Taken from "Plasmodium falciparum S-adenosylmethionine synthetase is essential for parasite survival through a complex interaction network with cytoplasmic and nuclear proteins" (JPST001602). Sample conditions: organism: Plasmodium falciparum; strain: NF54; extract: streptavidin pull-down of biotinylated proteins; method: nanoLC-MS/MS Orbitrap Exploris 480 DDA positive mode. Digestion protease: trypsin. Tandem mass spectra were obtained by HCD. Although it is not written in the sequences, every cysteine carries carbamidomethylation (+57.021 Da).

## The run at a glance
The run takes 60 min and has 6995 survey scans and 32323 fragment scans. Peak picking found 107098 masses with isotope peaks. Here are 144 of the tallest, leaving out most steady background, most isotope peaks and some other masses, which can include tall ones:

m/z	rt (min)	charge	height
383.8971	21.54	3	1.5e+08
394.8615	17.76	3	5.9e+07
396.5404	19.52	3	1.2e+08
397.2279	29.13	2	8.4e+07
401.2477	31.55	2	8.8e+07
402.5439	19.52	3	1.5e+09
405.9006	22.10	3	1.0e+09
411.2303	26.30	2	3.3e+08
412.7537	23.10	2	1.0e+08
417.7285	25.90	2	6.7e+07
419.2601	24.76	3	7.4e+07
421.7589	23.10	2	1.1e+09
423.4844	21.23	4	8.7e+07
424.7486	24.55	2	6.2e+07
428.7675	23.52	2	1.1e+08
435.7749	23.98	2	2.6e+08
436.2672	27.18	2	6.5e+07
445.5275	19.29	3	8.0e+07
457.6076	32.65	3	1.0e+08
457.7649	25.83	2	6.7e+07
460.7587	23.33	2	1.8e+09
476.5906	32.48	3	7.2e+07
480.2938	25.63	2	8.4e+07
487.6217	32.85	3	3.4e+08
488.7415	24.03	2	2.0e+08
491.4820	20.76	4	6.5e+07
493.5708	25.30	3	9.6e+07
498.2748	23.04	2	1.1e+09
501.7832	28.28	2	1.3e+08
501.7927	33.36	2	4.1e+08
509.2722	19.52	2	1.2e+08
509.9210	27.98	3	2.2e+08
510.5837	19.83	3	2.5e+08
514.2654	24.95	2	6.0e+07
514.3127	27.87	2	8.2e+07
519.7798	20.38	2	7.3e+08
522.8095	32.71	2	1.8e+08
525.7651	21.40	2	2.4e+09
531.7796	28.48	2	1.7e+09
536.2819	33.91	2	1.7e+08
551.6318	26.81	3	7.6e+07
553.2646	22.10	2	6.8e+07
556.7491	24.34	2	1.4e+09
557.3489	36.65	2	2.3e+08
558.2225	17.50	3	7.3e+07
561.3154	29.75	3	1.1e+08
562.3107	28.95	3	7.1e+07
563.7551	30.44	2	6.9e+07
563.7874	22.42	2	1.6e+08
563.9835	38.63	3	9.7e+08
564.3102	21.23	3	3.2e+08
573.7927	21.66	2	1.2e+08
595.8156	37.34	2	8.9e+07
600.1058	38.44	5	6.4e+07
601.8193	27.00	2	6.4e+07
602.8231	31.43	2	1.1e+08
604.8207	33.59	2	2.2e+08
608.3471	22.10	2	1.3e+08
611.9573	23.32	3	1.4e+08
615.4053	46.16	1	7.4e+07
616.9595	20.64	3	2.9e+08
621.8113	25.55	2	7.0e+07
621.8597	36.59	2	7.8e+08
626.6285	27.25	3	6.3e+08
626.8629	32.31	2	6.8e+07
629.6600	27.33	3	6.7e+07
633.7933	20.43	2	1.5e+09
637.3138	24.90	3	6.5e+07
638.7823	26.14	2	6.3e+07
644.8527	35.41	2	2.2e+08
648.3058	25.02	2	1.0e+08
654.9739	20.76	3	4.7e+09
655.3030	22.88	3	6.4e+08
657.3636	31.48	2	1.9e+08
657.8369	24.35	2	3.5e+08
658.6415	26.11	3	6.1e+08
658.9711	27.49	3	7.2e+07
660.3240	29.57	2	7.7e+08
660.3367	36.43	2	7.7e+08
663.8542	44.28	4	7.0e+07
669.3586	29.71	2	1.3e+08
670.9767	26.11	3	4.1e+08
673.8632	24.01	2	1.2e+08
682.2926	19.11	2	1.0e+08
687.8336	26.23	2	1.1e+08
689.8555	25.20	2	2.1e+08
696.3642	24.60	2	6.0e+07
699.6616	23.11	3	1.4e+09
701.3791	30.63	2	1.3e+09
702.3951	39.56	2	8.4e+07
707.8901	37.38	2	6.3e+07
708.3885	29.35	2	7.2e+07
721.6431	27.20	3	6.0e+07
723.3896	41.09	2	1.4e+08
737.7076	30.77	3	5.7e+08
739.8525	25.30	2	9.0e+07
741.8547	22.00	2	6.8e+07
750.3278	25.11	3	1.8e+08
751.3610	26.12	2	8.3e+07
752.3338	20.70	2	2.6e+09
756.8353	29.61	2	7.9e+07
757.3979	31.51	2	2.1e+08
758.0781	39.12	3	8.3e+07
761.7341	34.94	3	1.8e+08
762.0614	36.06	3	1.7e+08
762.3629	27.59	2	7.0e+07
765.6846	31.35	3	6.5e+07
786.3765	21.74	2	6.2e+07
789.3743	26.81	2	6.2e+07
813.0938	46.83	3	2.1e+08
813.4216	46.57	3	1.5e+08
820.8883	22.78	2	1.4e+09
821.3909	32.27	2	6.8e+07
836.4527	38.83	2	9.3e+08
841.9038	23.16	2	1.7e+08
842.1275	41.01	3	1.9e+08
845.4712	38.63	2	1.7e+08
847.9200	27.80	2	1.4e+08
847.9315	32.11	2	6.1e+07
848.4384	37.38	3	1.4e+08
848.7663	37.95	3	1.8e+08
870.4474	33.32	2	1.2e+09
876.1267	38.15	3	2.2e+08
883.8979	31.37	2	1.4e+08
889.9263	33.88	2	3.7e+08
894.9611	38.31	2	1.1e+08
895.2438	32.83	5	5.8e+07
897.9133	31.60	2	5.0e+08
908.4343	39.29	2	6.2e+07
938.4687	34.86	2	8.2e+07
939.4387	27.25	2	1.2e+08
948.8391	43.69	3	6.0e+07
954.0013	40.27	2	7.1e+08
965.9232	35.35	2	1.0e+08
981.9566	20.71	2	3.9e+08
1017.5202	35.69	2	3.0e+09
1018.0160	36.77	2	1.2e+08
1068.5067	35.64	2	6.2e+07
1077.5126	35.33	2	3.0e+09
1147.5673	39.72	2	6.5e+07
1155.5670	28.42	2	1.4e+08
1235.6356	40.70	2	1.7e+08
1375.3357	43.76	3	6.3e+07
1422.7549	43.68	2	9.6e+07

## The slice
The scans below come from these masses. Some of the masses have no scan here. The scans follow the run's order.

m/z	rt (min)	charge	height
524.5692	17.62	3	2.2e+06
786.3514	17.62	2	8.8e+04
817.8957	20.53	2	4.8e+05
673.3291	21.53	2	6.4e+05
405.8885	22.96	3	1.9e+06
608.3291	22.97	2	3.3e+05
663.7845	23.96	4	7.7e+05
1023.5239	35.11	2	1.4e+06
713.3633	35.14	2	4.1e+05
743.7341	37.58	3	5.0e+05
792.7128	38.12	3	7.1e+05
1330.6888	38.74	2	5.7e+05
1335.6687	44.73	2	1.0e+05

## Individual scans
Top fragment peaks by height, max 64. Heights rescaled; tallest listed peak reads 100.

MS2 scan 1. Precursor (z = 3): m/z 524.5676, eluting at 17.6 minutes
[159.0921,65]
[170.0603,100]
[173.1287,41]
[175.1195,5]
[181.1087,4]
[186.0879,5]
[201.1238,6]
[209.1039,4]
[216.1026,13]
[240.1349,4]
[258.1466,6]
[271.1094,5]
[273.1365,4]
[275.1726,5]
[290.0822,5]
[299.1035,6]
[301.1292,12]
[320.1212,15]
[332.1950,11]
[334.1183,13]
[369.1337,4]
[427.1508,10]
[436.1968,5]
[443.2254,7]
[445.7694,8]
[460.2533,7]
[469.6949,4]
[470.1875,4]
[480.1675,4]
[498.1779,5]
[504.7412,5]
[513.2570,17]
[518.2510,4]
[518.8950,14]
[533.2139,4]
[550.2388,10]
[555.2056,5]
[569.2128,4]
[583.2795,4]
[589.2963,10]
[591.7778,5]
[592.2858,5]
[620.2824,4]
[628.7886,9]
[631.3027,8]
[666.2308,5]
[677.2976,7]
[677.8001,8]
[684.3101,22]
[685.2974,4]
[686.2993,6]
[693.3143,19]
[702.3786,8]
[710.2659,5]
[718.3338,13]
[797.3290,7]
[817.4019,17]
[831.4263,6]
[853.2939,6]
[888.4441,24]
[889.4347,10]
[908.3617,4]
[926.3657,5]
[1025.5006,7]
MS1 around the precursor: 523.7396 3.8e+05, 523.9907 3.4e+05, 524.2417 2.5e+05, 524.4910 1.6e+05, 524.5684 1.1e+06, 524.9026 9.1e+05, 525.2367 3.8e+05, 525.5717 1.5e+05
Ranking: {"WECAHADIEQGQK": "99%"}
Peak labels:
[159.0921,65] "W immonium"
[170.0603,100] "unassigned"
[173.1287,41] "unassigned"
[175.1195,5] "unassigned"
[181.1087,4] "unassigned"
[186.0879,5] "unassigned"
[201.1238,6] "unassigned"
[209.1039,4] "unassigned"
[216.1026,13] "unassigned"
[240.1349,4] "unassigned"
[258.1466,6] "y2-NH3"
[271.1094,5] "unassigned"
[273.1365,4] "unassigned"
[275.1726,5] "y2"
[290.0822,5] "unassigned"
[299.1035,6] "unassigned"
[301.1292,12] "unassigned"
[320.1212,15] "unassigned"
[332.1950,11] "y3"
[334.1183,13] "unassigned"
[369.1337,4] "CAH internal"
[427.1508,10] "unassigned"
[436.1968,5] "unassigned"
[443.2254,7] "y4-NH3"
[445.7694,8] "unassigned"
[460.2533,7] "y4"
[469.6949,4] "unassigned"
[470.1875,4] "unassigned"
[480.1675,4] "unassigned"
[498.1779,5] "ECAH internal"
[504.7412,5] "y9-NH3++"
[513.2570,17] "y9++"
[518.2510,4] "unassigned"
[518.8950,14] "precursor-NH3+++"
[533.2139,4] "unassigned"
[550.2388,10] "unassigned"
[555.2056,5] "unassigned"
[569.2128,4] "unassigned"
[583.2795,4] "unassigned"
[589.2963,10] "y5"
[591.7778,5] "unassigned"
[592.2858,5] "unassigned"
[620.2824,4] "y11-NH3++"
[628.7886,9] "y11++"
[631.3027,8] "unassigned"
[666.2308,5] "unassigned"
[677.2976,7] "unassigned"
[677.8001,8] "unassigned"
[684.3101,22] "y12-H2O++"
[685.2974,4] "unassigned"
[686.2993,6] "unassigned"
[693.3143,19] "y12++"
[702.3786,8] "y6"
[710.2659,5] "unassigned"
[718.3338,13] "unassigned"
[797.3290,7] "unassigned"
[817.4019,17] "y7"
[831.4263,6] "unassigned"
[853.2939,6] "unassigned"
[888.4441,24] "y8"
[889.4347,10] "unassigned"
[908.3617,4] "unassigned"
[926.3657,5] "unassigned"
[1025.5006,7] "y9"

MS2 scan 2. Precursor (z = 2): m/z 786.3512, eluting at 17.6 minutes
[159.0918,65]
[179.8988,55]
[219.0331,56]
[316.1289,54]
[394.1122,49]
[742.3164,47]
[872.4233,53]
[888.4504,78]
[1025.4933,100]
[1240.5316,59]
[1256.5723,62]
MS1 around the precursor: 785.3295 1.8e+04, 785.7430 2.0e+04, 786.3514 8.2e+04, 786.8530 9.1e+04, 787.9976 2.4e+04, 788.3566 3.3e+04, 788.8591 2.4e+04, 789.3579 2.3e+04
Ranking: {"WECAHADIEQGQK": "90%"}
Peak labels:
[159.0918,65] "W immonium"
[179.8988,55] "unassigned"
[219.0331,56] "unassigned"
[316.1289,54] "b2"
[394.1122,49] "unassigned"
[742.3164,47] "unassigned"
[872.4233,53] "unassigned"
[888.4504,78] "y8"
[1025.4933,100] "y9"
[1240.5316,59] "unassigned"
[1256.5723,62] "y11"

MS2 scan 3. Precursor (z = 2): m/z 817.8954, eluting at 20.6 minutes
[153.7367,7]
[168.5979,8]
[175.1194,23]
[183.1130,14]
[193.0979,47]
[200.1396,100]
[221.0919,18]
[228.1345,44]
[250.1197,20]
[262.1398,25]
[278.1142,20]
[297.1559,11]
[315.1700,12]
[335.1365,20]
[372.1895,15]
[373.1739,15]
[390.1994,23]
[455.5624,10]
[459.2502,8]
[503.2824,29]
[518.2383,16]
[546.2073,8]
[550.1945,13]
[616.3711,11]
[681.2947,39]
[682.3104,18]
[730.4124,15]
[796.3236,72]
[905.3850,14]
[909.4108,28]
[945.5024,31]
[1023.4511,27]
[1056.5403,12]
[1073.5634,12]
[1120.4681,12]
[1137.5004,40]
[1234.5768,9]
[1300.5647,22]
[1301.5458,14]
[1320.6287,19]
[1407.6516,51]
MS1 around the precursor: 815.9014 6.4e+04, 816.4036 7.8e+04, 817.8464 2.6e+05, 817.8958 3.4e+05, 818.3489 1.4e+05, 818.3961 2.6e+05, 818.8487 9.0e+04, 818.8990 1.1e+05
Ranking: {"NLSSCQSQNIIQDK": "99%"}
Peak labels:
[153.7367,7] "unassigned"
[168.5979,8] "unassigned"
[175.1194,23] "unassigned"
[183.1130,14] "unassigned"
[193.0979,47] "unassigned"
[200.1396,100] "a2"
[221.0919,18] "unassigned"
[228.1345,44] "b2"
[250.1197,20] "unassigned"
[262.1398,25] "y2"
[278.1142,20] "unassigned"
[297.1559,11] "b3-H2O"
[315.1700,12] "b3"
[335.1365,20] "unassigned"
[372.1895,15] "y3-H2O"
[373.1739,15] "y3-NH3"
[390.1994,23] "y3"
[455.5624,10] "unassigned"
[459.2502,8] "unassigned"
[503.2824,29] "y4"
[518.2383,16] "unassigned"
[546.2073,8] "unassigned"
[550.1945,13] "unassigned"
[616.3711,11] "y5"
[681.2947,39] "unassigned"
[682.3104,18] "unassigned"
[730.4124,15] "y6"
[796.3236,72] "unassigned"
[905.3850,14] "b8"
[909.4108,28] "unassigned"
[945.5024,31] "y8"
[1023.4511,27] "unassigned"
[1056.5403,12] "y9-NH3"
[1073.5634,12] "y9"
[1120.4681,12] "unassigned"
[1137.5004,40] "unassigned"
[1234.5768,9] "unassigned"
[1300.5647,22] "unassigned"
[1301.5458,14] "unassigned"
[1320.6287,19] "y11"
[1407.6516,51] "y12"
Further peaks fit a co-eluting peptide: GYNYNNIDYNNDR [z=2] - y1 at 175.1194; b2 at 221.0919; b3 at 335.1365; y5 at 681.2947; y6 at 796.3236; y7 at 909.4108; y8 at 1023.4511; y9 at 1137.5004; y10 at 1300.5647

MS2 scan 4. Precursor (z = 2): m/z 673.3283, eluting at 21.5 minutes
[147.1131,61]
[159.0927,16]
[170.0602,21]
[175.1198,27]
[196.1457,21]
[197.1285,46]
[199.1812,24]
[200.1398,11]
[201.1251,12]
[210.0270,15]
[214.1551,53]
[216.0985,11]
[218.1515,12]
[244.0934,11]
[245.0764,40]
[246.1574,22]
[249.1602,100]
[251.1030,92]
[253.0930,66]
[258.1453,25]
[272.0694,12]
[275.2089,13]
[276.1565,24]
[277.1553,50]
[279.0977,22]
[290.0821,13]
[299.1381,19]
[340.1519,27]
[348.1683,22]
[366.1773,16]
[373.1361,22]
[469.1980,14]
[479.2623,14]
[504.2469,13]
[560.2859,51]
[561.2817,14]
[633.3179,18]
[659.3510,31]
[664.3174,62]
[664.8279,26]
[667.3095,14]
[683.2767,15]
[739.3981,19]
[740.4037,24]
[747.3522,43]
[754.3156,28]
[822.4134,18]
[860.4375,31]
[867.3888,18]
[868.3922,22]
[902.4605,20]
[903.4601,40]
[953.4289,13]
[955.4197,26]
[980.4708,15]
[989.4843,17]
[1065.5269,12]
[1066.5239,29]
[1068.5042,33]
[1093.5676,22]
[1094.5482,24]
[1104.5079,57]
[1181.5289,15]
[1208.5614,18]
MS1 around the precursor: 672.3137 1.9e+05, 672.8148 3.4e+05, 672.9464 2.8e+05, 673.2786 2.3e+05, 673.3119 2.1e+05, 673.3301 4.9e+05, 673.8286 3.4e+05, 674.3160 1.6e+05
Ranking: {"HDLLLASCSSDK": "95%"}
Peak labels:
[147.1131,61] "y1"
[159.0927,16] "unassigned"
[170.0602,21] "unassigned"
[175.1198,27] "unassigned"
[196.1457,21] "unassigned"
[197.1285,46] "unassigned"
[199.1812,24] "unassigned"
[200.1398,11] "unassigned"
[201.1251,12] "unassigned"
[210.0270,15] "unassigned"
[214.1551,53] "unassigned"
[216.0985,11] "unassigned"
[218.1515,12] "unassigned"
[244.0934,11] "unassigned"
[245.0764,40] "unassigned"
[246.1574,22] "unassigned"
[249.1602,100] "unassigned"
[251.1030,92] "unassigned"
[253.0930,66] "b2"
[258.1453,25] "unassigned"
[272.0694,12] "unassigned"
[275.2089,13] "unassigned"
[276.1565,24] "unassigned"
[277.1553,50] "unassigned"
[279.0977,22] "unassigned"
[290.0821,13] "unassigned"
[299.1381,19] "unassigned"
[340.1519,27] "unassigned"
[348.1683,22] "b3-H2O"
[366.1773,16] "b3"
[373.1361,22] "unassigned"
[469.1980,14] "unassigned"
[479.2623,14] "b4"
[504.2469,13] "unassigned"
[560.2859,51] "unassigned"
[561.2817,14] "unassigned"
[633.3179,18] "unassigned"
[659.3510,31] "unassigned"
[664.3174,62] "precursor-H2O++"
[664.8279,26] "unassigned"
[667.3095,14] "unassigned"
[683.2767,15] "y6"
[739.3981,19] "unassigned"
[740.4037,24] "unassigned"
[747.3522,43] "unassigned"
[754.3156,28] "y7"
[822.4134,18] "unassigned"
[860.4375,31] "unassigned"
[867.3888,18] "y8"
[868.3922,22] "unassigned"
[902.4605,20] "unassigned"
[903.4601,40] "unassigned"
[953.4289,13] "unassigned"
[955.4197,26] "unassigned"
[980.4708,15] "y9"
[989.4843,17] "unassigned"
[1065.5269,12] "unassigned"
[1066.5239,29] "unassigned"
[1068.5042,33] "unassigned"
[1093.5676,22] "y10"
[1094.5482,24] "unassigned"
[1104.5079,57] "unassigned"
[1181.5289,15] "b11-H2O"
[1208.5614,18] "unassigned"

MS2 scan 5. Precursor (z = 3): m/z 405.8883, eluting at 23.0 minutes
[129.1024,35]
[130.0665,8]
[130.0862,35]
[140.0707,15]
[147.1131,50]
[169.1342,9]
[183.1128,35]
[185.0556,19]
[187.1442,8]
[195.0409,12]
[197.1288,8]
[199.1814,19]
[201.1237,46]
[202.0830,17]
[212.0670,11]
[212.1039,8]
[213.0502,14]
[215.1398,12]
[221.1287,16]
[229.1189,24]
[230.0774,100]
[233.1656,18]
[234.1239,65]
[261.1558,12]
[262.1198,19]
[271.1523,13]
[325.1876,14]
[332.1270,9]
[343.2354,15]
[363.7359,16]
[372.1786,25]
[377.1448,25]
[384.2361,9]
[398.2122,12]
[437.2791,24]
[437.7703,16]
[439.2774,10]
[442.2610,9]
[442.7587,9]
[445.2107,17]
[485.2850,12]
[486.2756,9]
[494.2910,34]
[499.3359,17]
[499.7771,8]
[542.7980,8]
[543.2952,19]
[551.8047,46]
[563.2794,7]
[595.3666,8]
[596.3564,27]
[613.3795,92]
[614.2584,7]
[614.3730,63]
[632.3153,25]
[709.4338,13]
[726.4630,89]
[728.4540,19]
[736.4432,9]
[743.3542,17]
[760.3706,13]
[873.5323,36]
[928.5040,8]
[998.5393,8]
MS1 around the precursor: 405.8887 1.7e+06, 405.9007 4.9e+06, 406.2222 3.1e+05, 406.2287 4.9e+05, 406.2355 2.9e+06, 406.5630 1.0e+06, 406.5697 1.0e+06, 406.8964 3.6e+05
Ranking: {"QTLLQSFHNK": "90%"}
Peak labels:
[129.1024,35] "y1-H2O"
[130.0665,8] "unassigned"
[130.0862,35] "y1-NH3"
[140.0707,15] "unassigned"
[147.1131,50] "y1"
[169.1342,9] "unassigned"
[183.1128,35] "unassigned"
[185.0556,19] "unassigned"
[187.1442,8] "unassigned"
[195.0409,12] "unassigned"
[197.1288,8] "unassigned"
[199.1814,19] "unassigned"
[201.1237,46] "unassigned"
[202.0830,17] "unassigned"
[212.0670,11] "unassigned"
[212.1039,8] "b2-H2O"
[213.0502,14] "unassigned"
[215.1398,12] "unassigned"
[221.1287,16] "unassigned"
[229.1189,24] "unassigned"
[230.0774,100] "unassigned"
[233.1656,18] "unassigned"
[234.1239,65] "unassigned"
[261.1558,12] "y2"
[262.1198,19] "unassigned"
[271.1523,13] "unassigned"
[325.1876,14] "b3-H2O"
[332.1270,9] "unassigned"
[343.2354,15] "unassigned"
[363.7359,16] "unassigned"
[372.1786,25] "y6-NH3++"
[377.1448,25] "unassigned"
[384.2361,9] "unassigned"
[398.2122,12] "y3"
[437.2791,24] "unassigned"
[437.7703,16] "unassigned"
[439.2774,10] "unassigned"
[442.2610,9] "unassigned"
[442.7587,9] "unassigned"
[445.2107,17] "unassigned"
[485.2850,12] "unassigned"
[486.2756,9] "unassigned"
[494.2910,34] "unassigned"
[499.3359,17] "unassigned"
[499.7771,8] "unassigned"
[542.7980,8] "unassigned"
[543.2952,19] "unassigned"
[551.8047,46] "unassigned"
[563.2794,7] "unassigned"
[595.3666,8] "unassigned"
[596.3564,27] "unassigned"
[613.3795,92] "unassigned"
[614.2584,7] "unassigned"
[614.3730,63] "unassigned"
[632.3153,25] "y5"
[709.4338,13] "unassigned"
[726.4630,89] "unassigned"
[728.4540,19] "unassigned"
[736.4432,9] "unassigned"
[743.3542,17] "y6-NH3"
[760.3706,13] "y6"
[873.5323,36] "unassigned"
[928.5040,8] "unassigned"
[998.5393,8] "unassigned"
Further peaks fit a co-eluting peptide: LDNFINRPVK [z=3] - b2 at 229.1189; y3 at 343.2354; y4 at 499.3359; y5 at 613.3795; y6 at 726.4630; y7 at 873.5323

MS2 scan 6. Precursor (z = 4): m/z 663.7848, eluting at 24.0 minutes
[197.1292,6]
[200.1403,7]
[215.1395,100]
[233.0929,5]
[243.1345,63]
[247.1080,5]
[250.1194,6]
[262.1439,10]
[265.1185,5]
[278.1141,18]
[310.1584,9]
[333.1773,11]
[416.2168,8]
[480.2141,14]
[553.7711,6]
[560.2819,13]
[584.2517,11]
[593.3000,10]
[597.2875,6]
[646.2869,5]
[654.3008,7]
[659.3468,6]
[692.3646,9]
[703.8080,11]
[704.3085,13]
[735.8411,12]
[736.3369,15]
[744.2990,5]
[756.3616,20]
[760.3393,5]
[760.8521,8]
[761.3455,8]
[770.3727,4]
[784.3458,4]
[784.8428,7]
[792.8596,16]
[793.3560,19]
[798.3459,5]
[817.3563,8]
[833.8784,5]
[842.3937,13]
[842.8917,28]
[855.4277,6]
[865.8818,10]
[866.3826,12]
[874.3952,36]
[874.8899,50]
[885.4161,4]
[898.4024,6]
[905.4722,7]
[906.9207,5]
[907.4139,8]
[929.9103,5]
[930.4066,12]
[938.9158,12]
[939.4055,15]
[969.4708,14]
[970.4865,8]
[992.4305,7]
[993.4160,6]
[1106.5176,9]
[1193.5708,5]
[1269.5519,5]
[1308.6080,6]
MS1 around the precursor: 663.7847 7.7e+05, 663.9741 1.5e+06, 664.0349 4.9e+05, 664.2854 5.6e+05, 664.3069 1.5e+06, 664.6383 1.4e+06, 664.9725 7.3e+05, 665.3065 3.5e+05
Ranking: {"DNK[Biotin]CQFNIDENYDHNDKEK": "40%"}
Peak labels:
[197.1292,6] "unassigned"
[200.1403,7] "unassigned"
[215.1395,100] "unassigned"
[233.0929,5] "unassigned"
[243.1345,63] "unassigned"
[247.1080,5] "unassigned"
[250.1194,6] "unassigned"
[262.1439,10] "unassigned"
[265.1185,5] "unassigned"
[278.1141,18] "unassigned"
[310.1584,9] "unassigned"
[333.1773,11] "unassigned"
[416.2168,8] "unassigned"
[480.2141,14] "unassigned"
[553.7711,6] "unassigned"
[560.2819,13] "unassigned"
[584.2517,11] "b3"
[593.3000,10] "unassigned"
[597.2875,6] "unassigned"
[646.2869,5] "y10++"
[654.3008,7] "unassigned"
[659.3468,6] "unassigned"
[692.3646,9] "unassigned"
[703.8080,11] "y11++"
[704.3085,13] "y11++ isotope"
[735.8411,12] "unassigned"
[736.3369,15] "unassigned"
[744.2990,5] "unassigned"
[756.3616,20] "unassigned"
[760.3393,5] "y12++"
[760.8521,8] "unassigned"
[761.3455,8] "unassigned"
[770.3727,4] "y6"
[784.3458,4] "unassigned"
[784.8428,7] "unassigned"
[792.8596,16] "unassigned"
[793.3560,19] "unassigned"
[798.3459,5] "unassigned"
[817.3563,8] "y13++"
[833.8784,5] "unassigned"
[842.3937,13] "unassigned"
[842.8917,28] "unassigned"
[855.4277,6] "unassigned"
[865.8818,10] "unassigned"
[866.3826,12] "unassigned"
[874.3952,36] "unassigned"
[874.8899,50] "unassigned"
[885.4161,4] "y7"
[898.4024,6] "unassigned"
[905.4722,7] "unassigned"
[906.9207,5] "unassigned"
[907.4139,8] "unassigned"
[929.9103,5] "unassigned"
[930.4066,12] "unassigned"
[938.9158,12] "unassigned"
[939.4055,15] "unassigned"
[969.4708,14] "unassigned"
[970.4865,8] "unassigned"
[992.4305,7] "unassigned"
[993.4160,6] "unassigned"
[1106.5176,9] "unassigned"
[1193.5708,5] "unassigned"
[1269.5519,5] "unassigned"
[1308.6080,6] "unassigned"

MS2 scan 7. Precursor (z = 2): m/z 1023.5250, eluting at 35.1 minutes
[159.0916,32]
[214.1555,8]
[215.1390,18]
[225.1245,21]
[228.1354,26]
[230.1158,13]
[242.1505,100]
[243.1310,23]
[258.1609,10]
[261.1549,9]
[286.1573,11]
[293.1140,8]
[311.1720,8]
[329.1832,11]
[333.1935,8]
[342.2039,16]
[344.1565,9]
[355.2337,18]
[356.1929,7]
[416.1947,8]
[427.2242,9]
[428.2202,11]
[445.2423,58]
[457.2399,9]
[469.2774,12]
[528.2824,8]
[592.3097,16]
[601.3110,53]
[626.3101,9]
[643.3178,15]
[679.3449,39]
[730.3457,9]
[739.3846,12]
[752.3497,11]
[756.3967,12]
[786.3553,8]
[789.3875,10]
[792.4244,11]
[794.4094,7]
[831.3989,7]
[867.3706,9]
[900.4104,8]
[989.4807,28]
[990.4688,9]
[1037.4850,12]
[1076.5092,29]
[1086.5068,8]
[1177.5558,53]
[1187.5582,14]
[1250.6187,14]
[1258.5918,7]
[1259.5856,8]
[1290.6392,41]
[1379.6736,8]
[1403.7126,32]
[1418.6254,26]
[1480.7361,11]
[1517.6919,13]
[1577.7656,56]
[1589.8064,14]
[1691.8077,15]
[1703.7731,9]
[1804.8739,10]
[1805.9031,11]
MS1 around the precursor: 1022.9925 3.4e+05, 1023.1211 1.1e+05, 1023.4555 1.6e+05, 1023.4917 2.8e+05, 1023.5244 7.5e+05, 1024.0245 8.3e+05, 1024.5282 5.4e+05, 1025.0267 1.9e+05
Ranking: {"IQINPTETDELISFPSNK": "99%"}
Peak labels:
[159.0916,32] "unassigned"
[214.1555,8] "a2"
[215.1390,18] "unassigned"
[225.1245,21] "b2-NH3"
[228.1354,26] "unassigned"
[230.1158,13] "unassigned"
[242.1505,100] "b2"
[243.1310,23] "unassigned"
[258.1609,10] "unassigned"
[261.1549,9] "y2"
[286.1573,11] "unassigned"
[293.1140,8] "unassigned"
[311.1720,8] "unassigned"
[329.1832,11] "unassigned"
[333.1935,8] "unassigned"
[342.2039,16] "unassigned"
[344.1565,9] "unassigned"
[355.2337,18] "b3"
[356.1929,7] "QIN internal"
[416.1947,8] "unassigned"
[427.2242,9] "y4-H2O"
[428.2202,11] "y4-NH3"
[445.2423,58] "y4"
[457.2399,9] "unassigned"
[469.2774,12] "b4"
[528.2824,8] "unassigned"
[592.3097,16] "y5"
[601.3110,53] "unassigned"
[626.3101,9] "unassigned"
[643.3178,15] "unassigned"
[679.3449,39] "y6"
[730.3457,9] "unassigned"
[739.3846,12] "unassigned"
[752.3497,11] "unassigned"
[756.3967,12] "unassigned"
[786.3553,8] "unassigned"
[789.3875,10] "y14++"
[792.4244,11] "y7"
[794.4094,7] "unassigned"
[831.3989,7] "unassigned"
[867.3706,9] "unassigned"
[900.4104,8] "unassigned"
[989.4807,28] "unassigned"
[990.4688,9] "unassigned"
[1037.4850,12] "unassigned"
[1076.5092,29] "unassigned"
[1086.5068,8] "unassigned"
[1177.5558,53] "unassigned"
[1187.5582,14] "unassigned"
[1250.6187,14] "y11"
[1258.5918,7] "unassigned"
[1259.5856,8] "unassigned"
[1290.6392,41] "unassigned"
[1379.6736,8] "y12"
[1403.7126,32] "unassigned"
[1418.6254,26] "unassigned"
[1480.7361,11] "y13"
[1517.6919,13] "unassigned"
[1577.7656,56] "y14"
[1589.8064,14] "unassigned"
[1691.8077,15] "y15"
[1703.7731,9] "unassigned"
[1804.8739,10] "y16"
[1805.9031,11] "unassigned"

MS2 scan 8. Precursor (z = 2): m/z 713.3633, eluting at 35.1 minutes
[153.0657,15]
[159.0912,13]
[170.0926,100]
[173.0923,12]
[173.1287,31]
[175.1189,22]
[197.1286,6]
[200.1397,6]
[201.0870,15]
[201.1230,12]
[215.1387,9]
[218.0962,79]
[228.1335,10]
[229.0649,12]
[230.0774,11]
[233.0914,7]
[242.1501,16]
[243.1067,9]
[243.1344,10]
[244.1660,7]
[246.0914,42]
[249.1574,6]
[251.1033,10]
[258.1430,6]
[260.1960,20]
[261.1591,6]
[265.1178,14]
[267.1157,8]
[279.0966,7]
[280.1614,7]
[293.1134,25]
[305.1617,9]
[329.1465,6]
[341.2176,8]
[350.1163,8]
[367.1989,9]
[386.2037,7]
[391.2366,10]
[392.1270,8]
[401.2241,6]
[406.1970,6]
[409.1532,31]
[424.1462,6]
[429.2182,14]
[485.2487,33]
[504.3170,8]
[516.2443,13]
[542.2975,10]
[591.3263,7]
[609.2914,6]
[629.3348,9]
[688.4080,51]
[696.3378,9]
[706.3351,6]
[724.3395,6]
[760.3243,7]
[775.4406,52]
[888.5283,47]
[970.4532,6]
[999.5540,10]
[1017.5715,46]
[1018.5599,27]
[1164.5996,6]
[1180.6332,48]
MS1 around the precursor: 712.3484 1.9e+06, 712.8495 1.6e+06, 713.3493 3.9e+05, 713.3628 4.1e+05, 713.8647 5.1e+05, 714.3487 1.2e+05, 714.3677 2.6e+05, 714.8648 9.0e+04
Ranking: {"NMYELSPSLMIK": "99%"}
Peak labels:
[153.0657,15] "unassigned"
[159.0912,13] "unassigned"
[170.0926,100] "unassigned"
[173.0923,12] "unassigned"
[173.1287,31] "LS-CO internal"
[175.1189,22] "unassigned"
[197.1286,6] "unassigned"
[200.1397,6] "unassigned"
[201.0870,15] "unassigned"
[201.1230,12] "LS internal"
[215.1387,9] "EL-CO internal"
[218.0962,79] "a2"
[228.1335,10] "unassigned"
[229.0649,12] "b2-NH3"
[230.0774,11] "unassigned"
[233.0914,7] "unassigned"
[242.1501,16] "unassigned"
[243.1067,9] "unassigned"
[243.1344,10] "EL internal"
[244.1660,7] "unassigned"
[246.0914,42] "b2"
[249.1574,6] "unassigned"
[251.1033,10] "unassigned"
[258.1430,6] "unassigned"
[260.1960,20] "y2"
[261.1591,6] "unassigned"
[265.1178,14] "YE-CO internal"
[267.1157,8] "unassigned"
[279.0966,7] "unassigned"
[280.1614,7] "unassigned"
[293.1134,25] "YE internal"
[305.1617,9] "unassigned"
[329.1465,6] "unassigned"
[341.2176,8] "unassigned"
[350.1163,8] "unassigned"
[367.1989,9] "unassigned"
[386.2037,7] "unassigned"
[391.2366,10] "y3"
[392.1270,8] "b3-NH3"
[401.2241,6] "unassigned"
[406.1970,6] "YEL internal"
[409.1532,31] "b3"
[424.1462,6] "unassigned"
[429.2182,14] "PSLM internal"
[485.2487,33] "unassigned"
[504.3170,8] "y4"
[516.2443,13] "unassigned"
[542.2975,10] "unassigned"
[591.3263,7] "unassigned"
[609.2914,6] "unassigned"
[629.3348,9] "unassigned"
[688.4080,51] "y6"
[696.3378,9] "unassigned"
[706.3351,6] "unassigned"
[724.3395,6] "unassigned"
[760.3243,7] "unassigned"
[775.4406,52] "y7"
[888.5283,47] "y8"
[970.4532,6] "unassigned"
[999.5540,10] "y9-H2O"
[1017.5715,46] "y9"
[1018.5599,27] "unassigned"
[1164.5996,6] "unassigned"
[1180.6332,48] "y10"

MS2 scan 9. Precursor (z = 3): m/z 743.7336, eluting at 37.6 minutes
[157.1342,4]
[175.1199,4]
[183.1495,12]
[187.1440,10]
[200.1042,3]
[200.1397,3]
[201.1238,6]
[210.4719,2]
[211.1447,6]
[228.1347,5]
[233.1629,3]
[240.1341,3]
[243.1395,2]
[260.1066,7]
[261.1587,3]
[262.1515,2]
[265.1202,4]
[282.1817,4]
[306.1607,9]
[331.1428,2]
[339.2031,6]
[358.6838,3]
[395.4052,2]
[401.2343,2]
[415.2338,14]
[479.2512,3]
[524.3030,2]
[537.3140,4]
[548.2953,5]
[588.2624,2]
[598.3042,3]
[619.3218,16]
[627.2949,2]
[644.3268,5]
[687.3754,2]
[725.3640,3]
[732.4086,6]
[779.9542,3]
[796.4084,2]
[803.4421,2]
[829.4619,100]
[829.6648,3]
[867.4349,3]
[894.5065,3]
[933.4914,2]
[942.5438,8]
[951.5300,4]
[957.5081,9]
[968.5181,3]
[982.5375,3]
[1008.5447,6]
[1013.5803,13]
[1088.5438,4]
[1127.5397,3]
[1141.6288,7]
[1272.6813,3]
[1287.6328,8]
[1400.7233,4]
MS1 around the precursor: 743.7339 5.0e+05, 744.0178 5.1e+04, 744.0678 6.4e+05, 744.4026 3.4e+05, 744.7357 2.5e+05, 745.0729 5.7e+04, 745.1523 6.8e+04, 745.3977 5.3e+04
Ranking: {"YEKPTPIQMQAIPIALEMR": "99%"}
Peak labels:
[157.1342,4] "unassigned"
[175.1199,4] "y1"
[183.1495,12] "PI-CO internal"
[187.1440,10] "unassigned"
[200.1042,3] "QA internal"
[200.1397,3] "unassigned"
[201.1238,6] "unassigned"
[210.4719,2] "unassigned"
[211.1447,6] "PI internal"
[228.1347,5] "unassigned"
[233.1629,3] "unassigned"
[240.1341,3] "unassigned"
[243.1395,2] "unassigned"
[260.1066,7] "QM internal"
[261.1587,3] "unassigned"
[262.1515,2] "unassigned"
[265.1202,4] "a2"
[282.1817,4] "AIP internal"
[306.1607,9] "y2"
[331.1428,2] "MQA internal"
[339.2031,6] "PIQ internal"
[358.6838,3] "b6++"
[395.4052,2] "unassigned"
[401.2343,2] "unassigned"
[415.2338,14] "b7++"
[479.2512,3] "b8++"
[524.3030,2] "unassigned"
[537.3140,4] "unassigned"
[548.2953,5] "y4"
[588.2624,2] "unassigned"
[598.3042,3] "PIQMQ internal"
[619.3218,16] "y5"
[627.2949,2] "unassigned"
[644.3268,5] "b11++"
[687.3754,2] "unassigned"
[725.3640,3] "unassigned"
[732.4086,6] "y6"
[779.9542,3] "unassigned"
[796.4084,2] "unassigned"
[803.4421,2] "unassigned"
[829.4619,100] "b7"
[829.6648,3] "unassigned"
[867.4349,3] "unassigned"
[894.5065,3] "unassigned"
[933.4914,2] "unassigned"
[942.5438,8] "y8"
[951.5300,4] "unassigned"
[957.5081,9] "b8"
[968.5181,3] "unassigned"
[982.5375,3] "unassigned"
[1008.5447,6] "unassigned"
[1013.5803,13] "y9"
[1088.5438,4] "b9"
[1127.5397,3] "unassigned"
[1141.6288,7] "y10"
[1272.6813,3] "y11"
[1287.6328,8] "b11"
[1400.7233,4] "b12"

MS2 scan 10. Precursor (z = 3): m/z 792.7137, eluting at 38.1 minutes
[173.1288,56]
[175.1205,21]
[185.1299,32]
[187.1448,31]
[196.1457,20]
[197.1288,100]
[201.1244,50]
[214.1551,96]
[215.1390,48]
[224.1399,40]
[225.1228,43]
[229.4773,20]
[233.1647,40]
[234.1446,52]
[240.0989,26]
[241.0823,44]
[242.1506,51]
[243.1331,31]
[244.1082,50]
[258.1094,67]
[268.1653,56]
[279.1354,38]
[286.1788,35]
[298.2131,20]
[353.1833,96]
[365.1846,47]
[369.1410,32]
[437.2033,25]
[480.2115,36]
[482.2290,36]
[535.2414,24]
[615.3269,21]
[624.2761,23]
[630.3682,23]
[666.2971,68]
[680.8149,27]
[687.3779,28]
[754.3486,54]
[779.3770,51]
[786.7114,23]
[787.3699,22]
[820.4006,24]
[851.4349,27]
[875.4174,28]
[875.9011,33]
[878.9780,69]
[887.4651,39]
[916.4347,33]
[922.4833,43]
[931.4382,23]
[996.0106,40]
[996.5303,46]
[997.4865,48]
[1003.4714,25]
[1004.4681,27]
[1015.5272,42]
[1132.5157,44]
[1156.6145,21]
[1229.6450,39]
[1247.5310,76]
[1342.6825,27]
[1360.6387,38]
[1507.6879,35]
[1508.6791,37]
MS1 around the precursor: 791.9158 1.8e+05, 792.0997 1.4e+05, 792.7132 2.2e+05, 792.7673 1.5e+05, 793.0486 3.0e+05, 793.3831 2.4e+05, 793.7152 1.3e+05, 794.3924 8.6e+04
Ranking: {"QLQEQLEFLDESHIWDMSK": "99%"}
Peak labels:
[173.1288,56] "unassigned"
[175.1205,21] "unassigned"
[185.1299,32] "unassigned"
[187.1448,31] "unassigned"
[196.1457,20] "unassigned"
[197.1288,100] "unassigned"
[201.1244,50] "unassigned"
[214.1551,96] "a2"
[215.1390,48] "LE-CO internal"
[224.1399,40] "b2-H2O"
[225.1228,43] "b2-NH3"
[229.4773,20] "unassigned"
[233.1647,40] "unassigned"
[234.1446,52] "y2"
[240.0989,26] "QE-H2O internal"
[241.0823,44] "unassigned"
[242.1506,51] "b2"
[243.1331,31] "LE internal"
[244.1082,50] "unassigned"
[258.1094,67] "QE internal"
[268.1653,56] "unassigned"
[279.1354,38] "unassigned"
[286.1788,35] "unassigned"
[298.2131,20] "unassigned"
[353.1833,96] "b3-NH3"
[365.1846,47] "y3"
[369.1410,32] "unassigned"
[437.2033,25] "unassigned"
[480.2115,36] "y4"
[482.2290,36] "b4-NH3"
[535.2414,24] "unassigned"
[615.3269,21] "unassigned"
[624.2761,23] "y10++"
[630.3682,23] "unassigned"
[666.2971,68] "y5"
[680.8149,27] "y11++"
[687.3779,28] "unassigned"
[754.3486,54] "y12++"
[779.3770,51] "y6"
[786.7114,23] "precursor-H2O+++"
[787.3699,22] "unassigned"
[820.4006,24] "unassigned"
[851.4349,27] "b7-H2O"
[875.4174,28] "y14++"
[875.9011,33] "unassigned"
[878.9780,69] "unassigned"
[887.4651,39] "unassigned"
[916.4347,33] "y7"
[922.4833,43] "unassigned"
[931.4382,23] "unassigned"
[996.0106,40] "unassigned"
[996.5303,46] "unassigned"
[997.4865,48] "b16-H2O++"
[1003.4714,25] "y8"
[1004.4681,27] "y8 isotope"
[1015.5272,42] "unassigned"
[1132.5157,44] "y9"
[1156.6145,21] "unassigned"
[1229.6450,39] "unassigned"
[1247.5310,76] "y10"
[1342.6825,27] "unassigned"
[1360.6387,38] "y11"
[1507.6879,35] "y12"
[1508.6791,37] "y12 isotope"

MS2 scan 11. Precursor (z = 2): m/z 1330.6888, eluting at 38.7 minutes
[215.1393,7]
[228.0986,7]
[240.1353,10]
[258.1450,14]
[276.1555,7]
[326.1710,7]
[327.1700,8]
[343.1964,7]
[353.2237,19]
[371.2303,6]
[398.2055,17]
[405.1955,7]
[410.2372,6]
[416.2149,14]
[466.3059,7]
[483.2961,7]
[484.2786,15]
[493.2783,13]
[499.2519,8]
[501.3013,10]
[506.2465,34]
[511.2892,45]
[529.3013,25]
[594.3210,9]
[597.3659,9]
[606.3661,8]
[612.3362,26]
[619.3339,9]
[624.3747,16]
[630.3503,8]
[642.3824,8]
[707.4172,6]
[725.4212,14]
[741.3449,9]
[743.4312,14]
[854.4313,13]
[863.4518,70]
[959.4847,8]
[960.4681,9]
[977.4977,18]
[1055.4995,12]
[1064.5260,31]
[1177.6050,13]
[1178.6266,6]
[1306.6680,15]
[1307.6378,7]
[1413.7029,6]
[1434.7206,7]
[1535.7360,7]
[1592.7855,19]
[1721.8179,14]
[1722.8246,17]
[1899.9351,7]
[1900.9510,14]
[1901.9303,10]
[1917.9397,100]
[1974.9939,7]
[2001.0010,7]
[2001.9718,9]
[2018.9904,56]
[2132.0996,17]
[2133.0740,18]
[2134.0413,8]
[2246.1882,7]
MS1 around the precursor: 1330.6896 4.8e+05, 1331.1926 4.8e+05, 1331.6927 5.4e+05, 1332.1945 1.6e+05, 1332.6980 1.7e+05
Ranking: {"GTSVALITPVEGTQEISNPFITEEK": "99%"}
Peak labels:
[215.1393,7] "IT internal"
[228.0986,7] "b3-H2O"
[240.1353,10] "unassigned"
[258.1450,14] "y2-H2O"
[276.1555,7] "y2"
[326.1710,7] "PVE internal"
[327.1700,8] "b4-H2O"
[343.1964,7] "unassigned"
[353.2237,19] "unassigned"
[371.2303,6] "SVAL internal"
[398.2055,17] "b5-H2O"
[405.1955,7] "y3"
[410.2372,6] "unassigned"
[416.2149,14] "b5"
[466.3059,7] "unassigned"
[483.2961,7] "unassigned"
[484.2786,15] "unassigned"
[493.2783,13] "unassigned"
[499.2519,8] "unassigned"
[501.3013,10] "a6"
[506.2465,34] "y4"
[511.2892,45] "b6-H2O"
[529.3013,25] "b6"
[594.3210,9] "unassigned"
[597.3659,9] "unassigned"
[606.3661,8] "unassigned"
[612.3362,26] "unassigned"
[619.3339,9] "y5"
[624.3747,16] "b7-H2O"
[630.3503,8] "unassigned"
[642.3824,8] "b7"
[707.4172,6] "unassigned"
[725.4212,14] "b8-H2O"
[741.3449,9] "unassigned"
[743.4312,14] "b8"
[854.4313,13] "unassigned"
[863.4518,70] "y7"
[959.4847,8] "y17++"
[960.4681,9] "y8-NH3"
[977.4977,18] "y8"
[1055.4995,12] "unassigned"
[1064.5260,31] "y9"
[1177.6050,13] "y10"
[1178.6266,6] "unassigned"
[1306.6680,15] "y11"
[1307.6378,7] "unassigned"
[1413.7029,6] "unassigned"
[1434.7206,7] "y12"
[1535.7360,7] "y13"
[1592.7855,19] "y14"
[1721.8179,14] "y15"
[1722.8246,17] "y15 isotope"
[1899.9351,7] "y17-H2O"
[1900.9510,14] "y17-NH3"
[1901.9303,10] "unassigned"
[1917.9397,100] "y17"
[1974.9939,7] "unassigned"
[2001.0010,7] "y18-H2O"
[2001.9718,9] "y18-NH3"
[2018.9904,56] "y18"
[2132.0996,17] "y19"
[2133.0740,18] "unassigned"
[2134.0413,8] "unassigned"
[2246.1882,7] "unassigned"

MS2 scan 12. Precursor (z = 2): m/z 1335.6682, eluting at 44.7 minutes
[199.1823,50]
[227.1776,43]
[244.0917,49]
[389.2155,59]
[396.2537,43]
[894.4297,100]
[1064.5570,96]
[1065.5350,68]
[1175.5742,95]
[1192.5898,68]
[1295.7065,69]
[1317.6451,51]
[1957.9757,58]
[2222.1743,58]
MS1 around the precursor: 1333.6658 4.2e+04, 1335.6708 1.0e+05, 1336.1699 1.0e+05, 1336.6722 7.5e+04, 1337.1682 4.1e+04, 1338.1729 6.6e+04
Ranking: {"LIQDPFFQNEFVQGIDNYINQK": "60%"}
Peak labels:
[199.1823,50] "a2"
[227.1776,43] "b2"
[244.0917,49] "QD internal"
[389.2155,59] "y3"
[396.2537,43] "unassigned"
[894.4297,100] "y7"
[1064.5570,96] "y9"
[1065.5350,68] "unassigned"
[1175.5742,95] "y10-NH3"
[1192.5898,68] "y10"
[1295.7065,69] "unassigned"
[1317.6451,51] "unassigned"
[1957.9757,58] "unassigned"
[2222.1743,58] "unassigned"

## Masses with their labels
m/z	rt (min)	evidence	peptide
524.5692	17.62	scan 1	WECAHADIEQGQK
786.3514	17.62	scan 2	WECAHADIEQGQK
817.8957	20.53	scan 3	NLSSCQSQNIIQDK
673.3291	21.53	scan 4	HDLLLASCSSDK
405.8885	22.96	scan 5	QTLLQSFHNK
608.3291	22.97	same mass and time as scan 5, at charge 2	QTLLQSFHNK
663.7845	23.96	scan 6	DNK[Biotin]CQFNIDENYDHNDKEK (only a guess)
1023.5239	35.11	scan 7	IQINPTETDELISFPSNK
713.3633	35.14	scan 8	NMYELSPSLMIK
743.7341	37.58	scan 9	YEKPTPIQMQAIPIALEMR
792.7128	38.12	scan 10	QLQEQLEFLDESHIWDMSK
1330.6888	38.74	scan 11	GTSVALITPVEGTQEISNPFITEEK
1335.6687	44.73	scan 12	LIQDPFFQNEFVQGIDNYINQK (uncertain)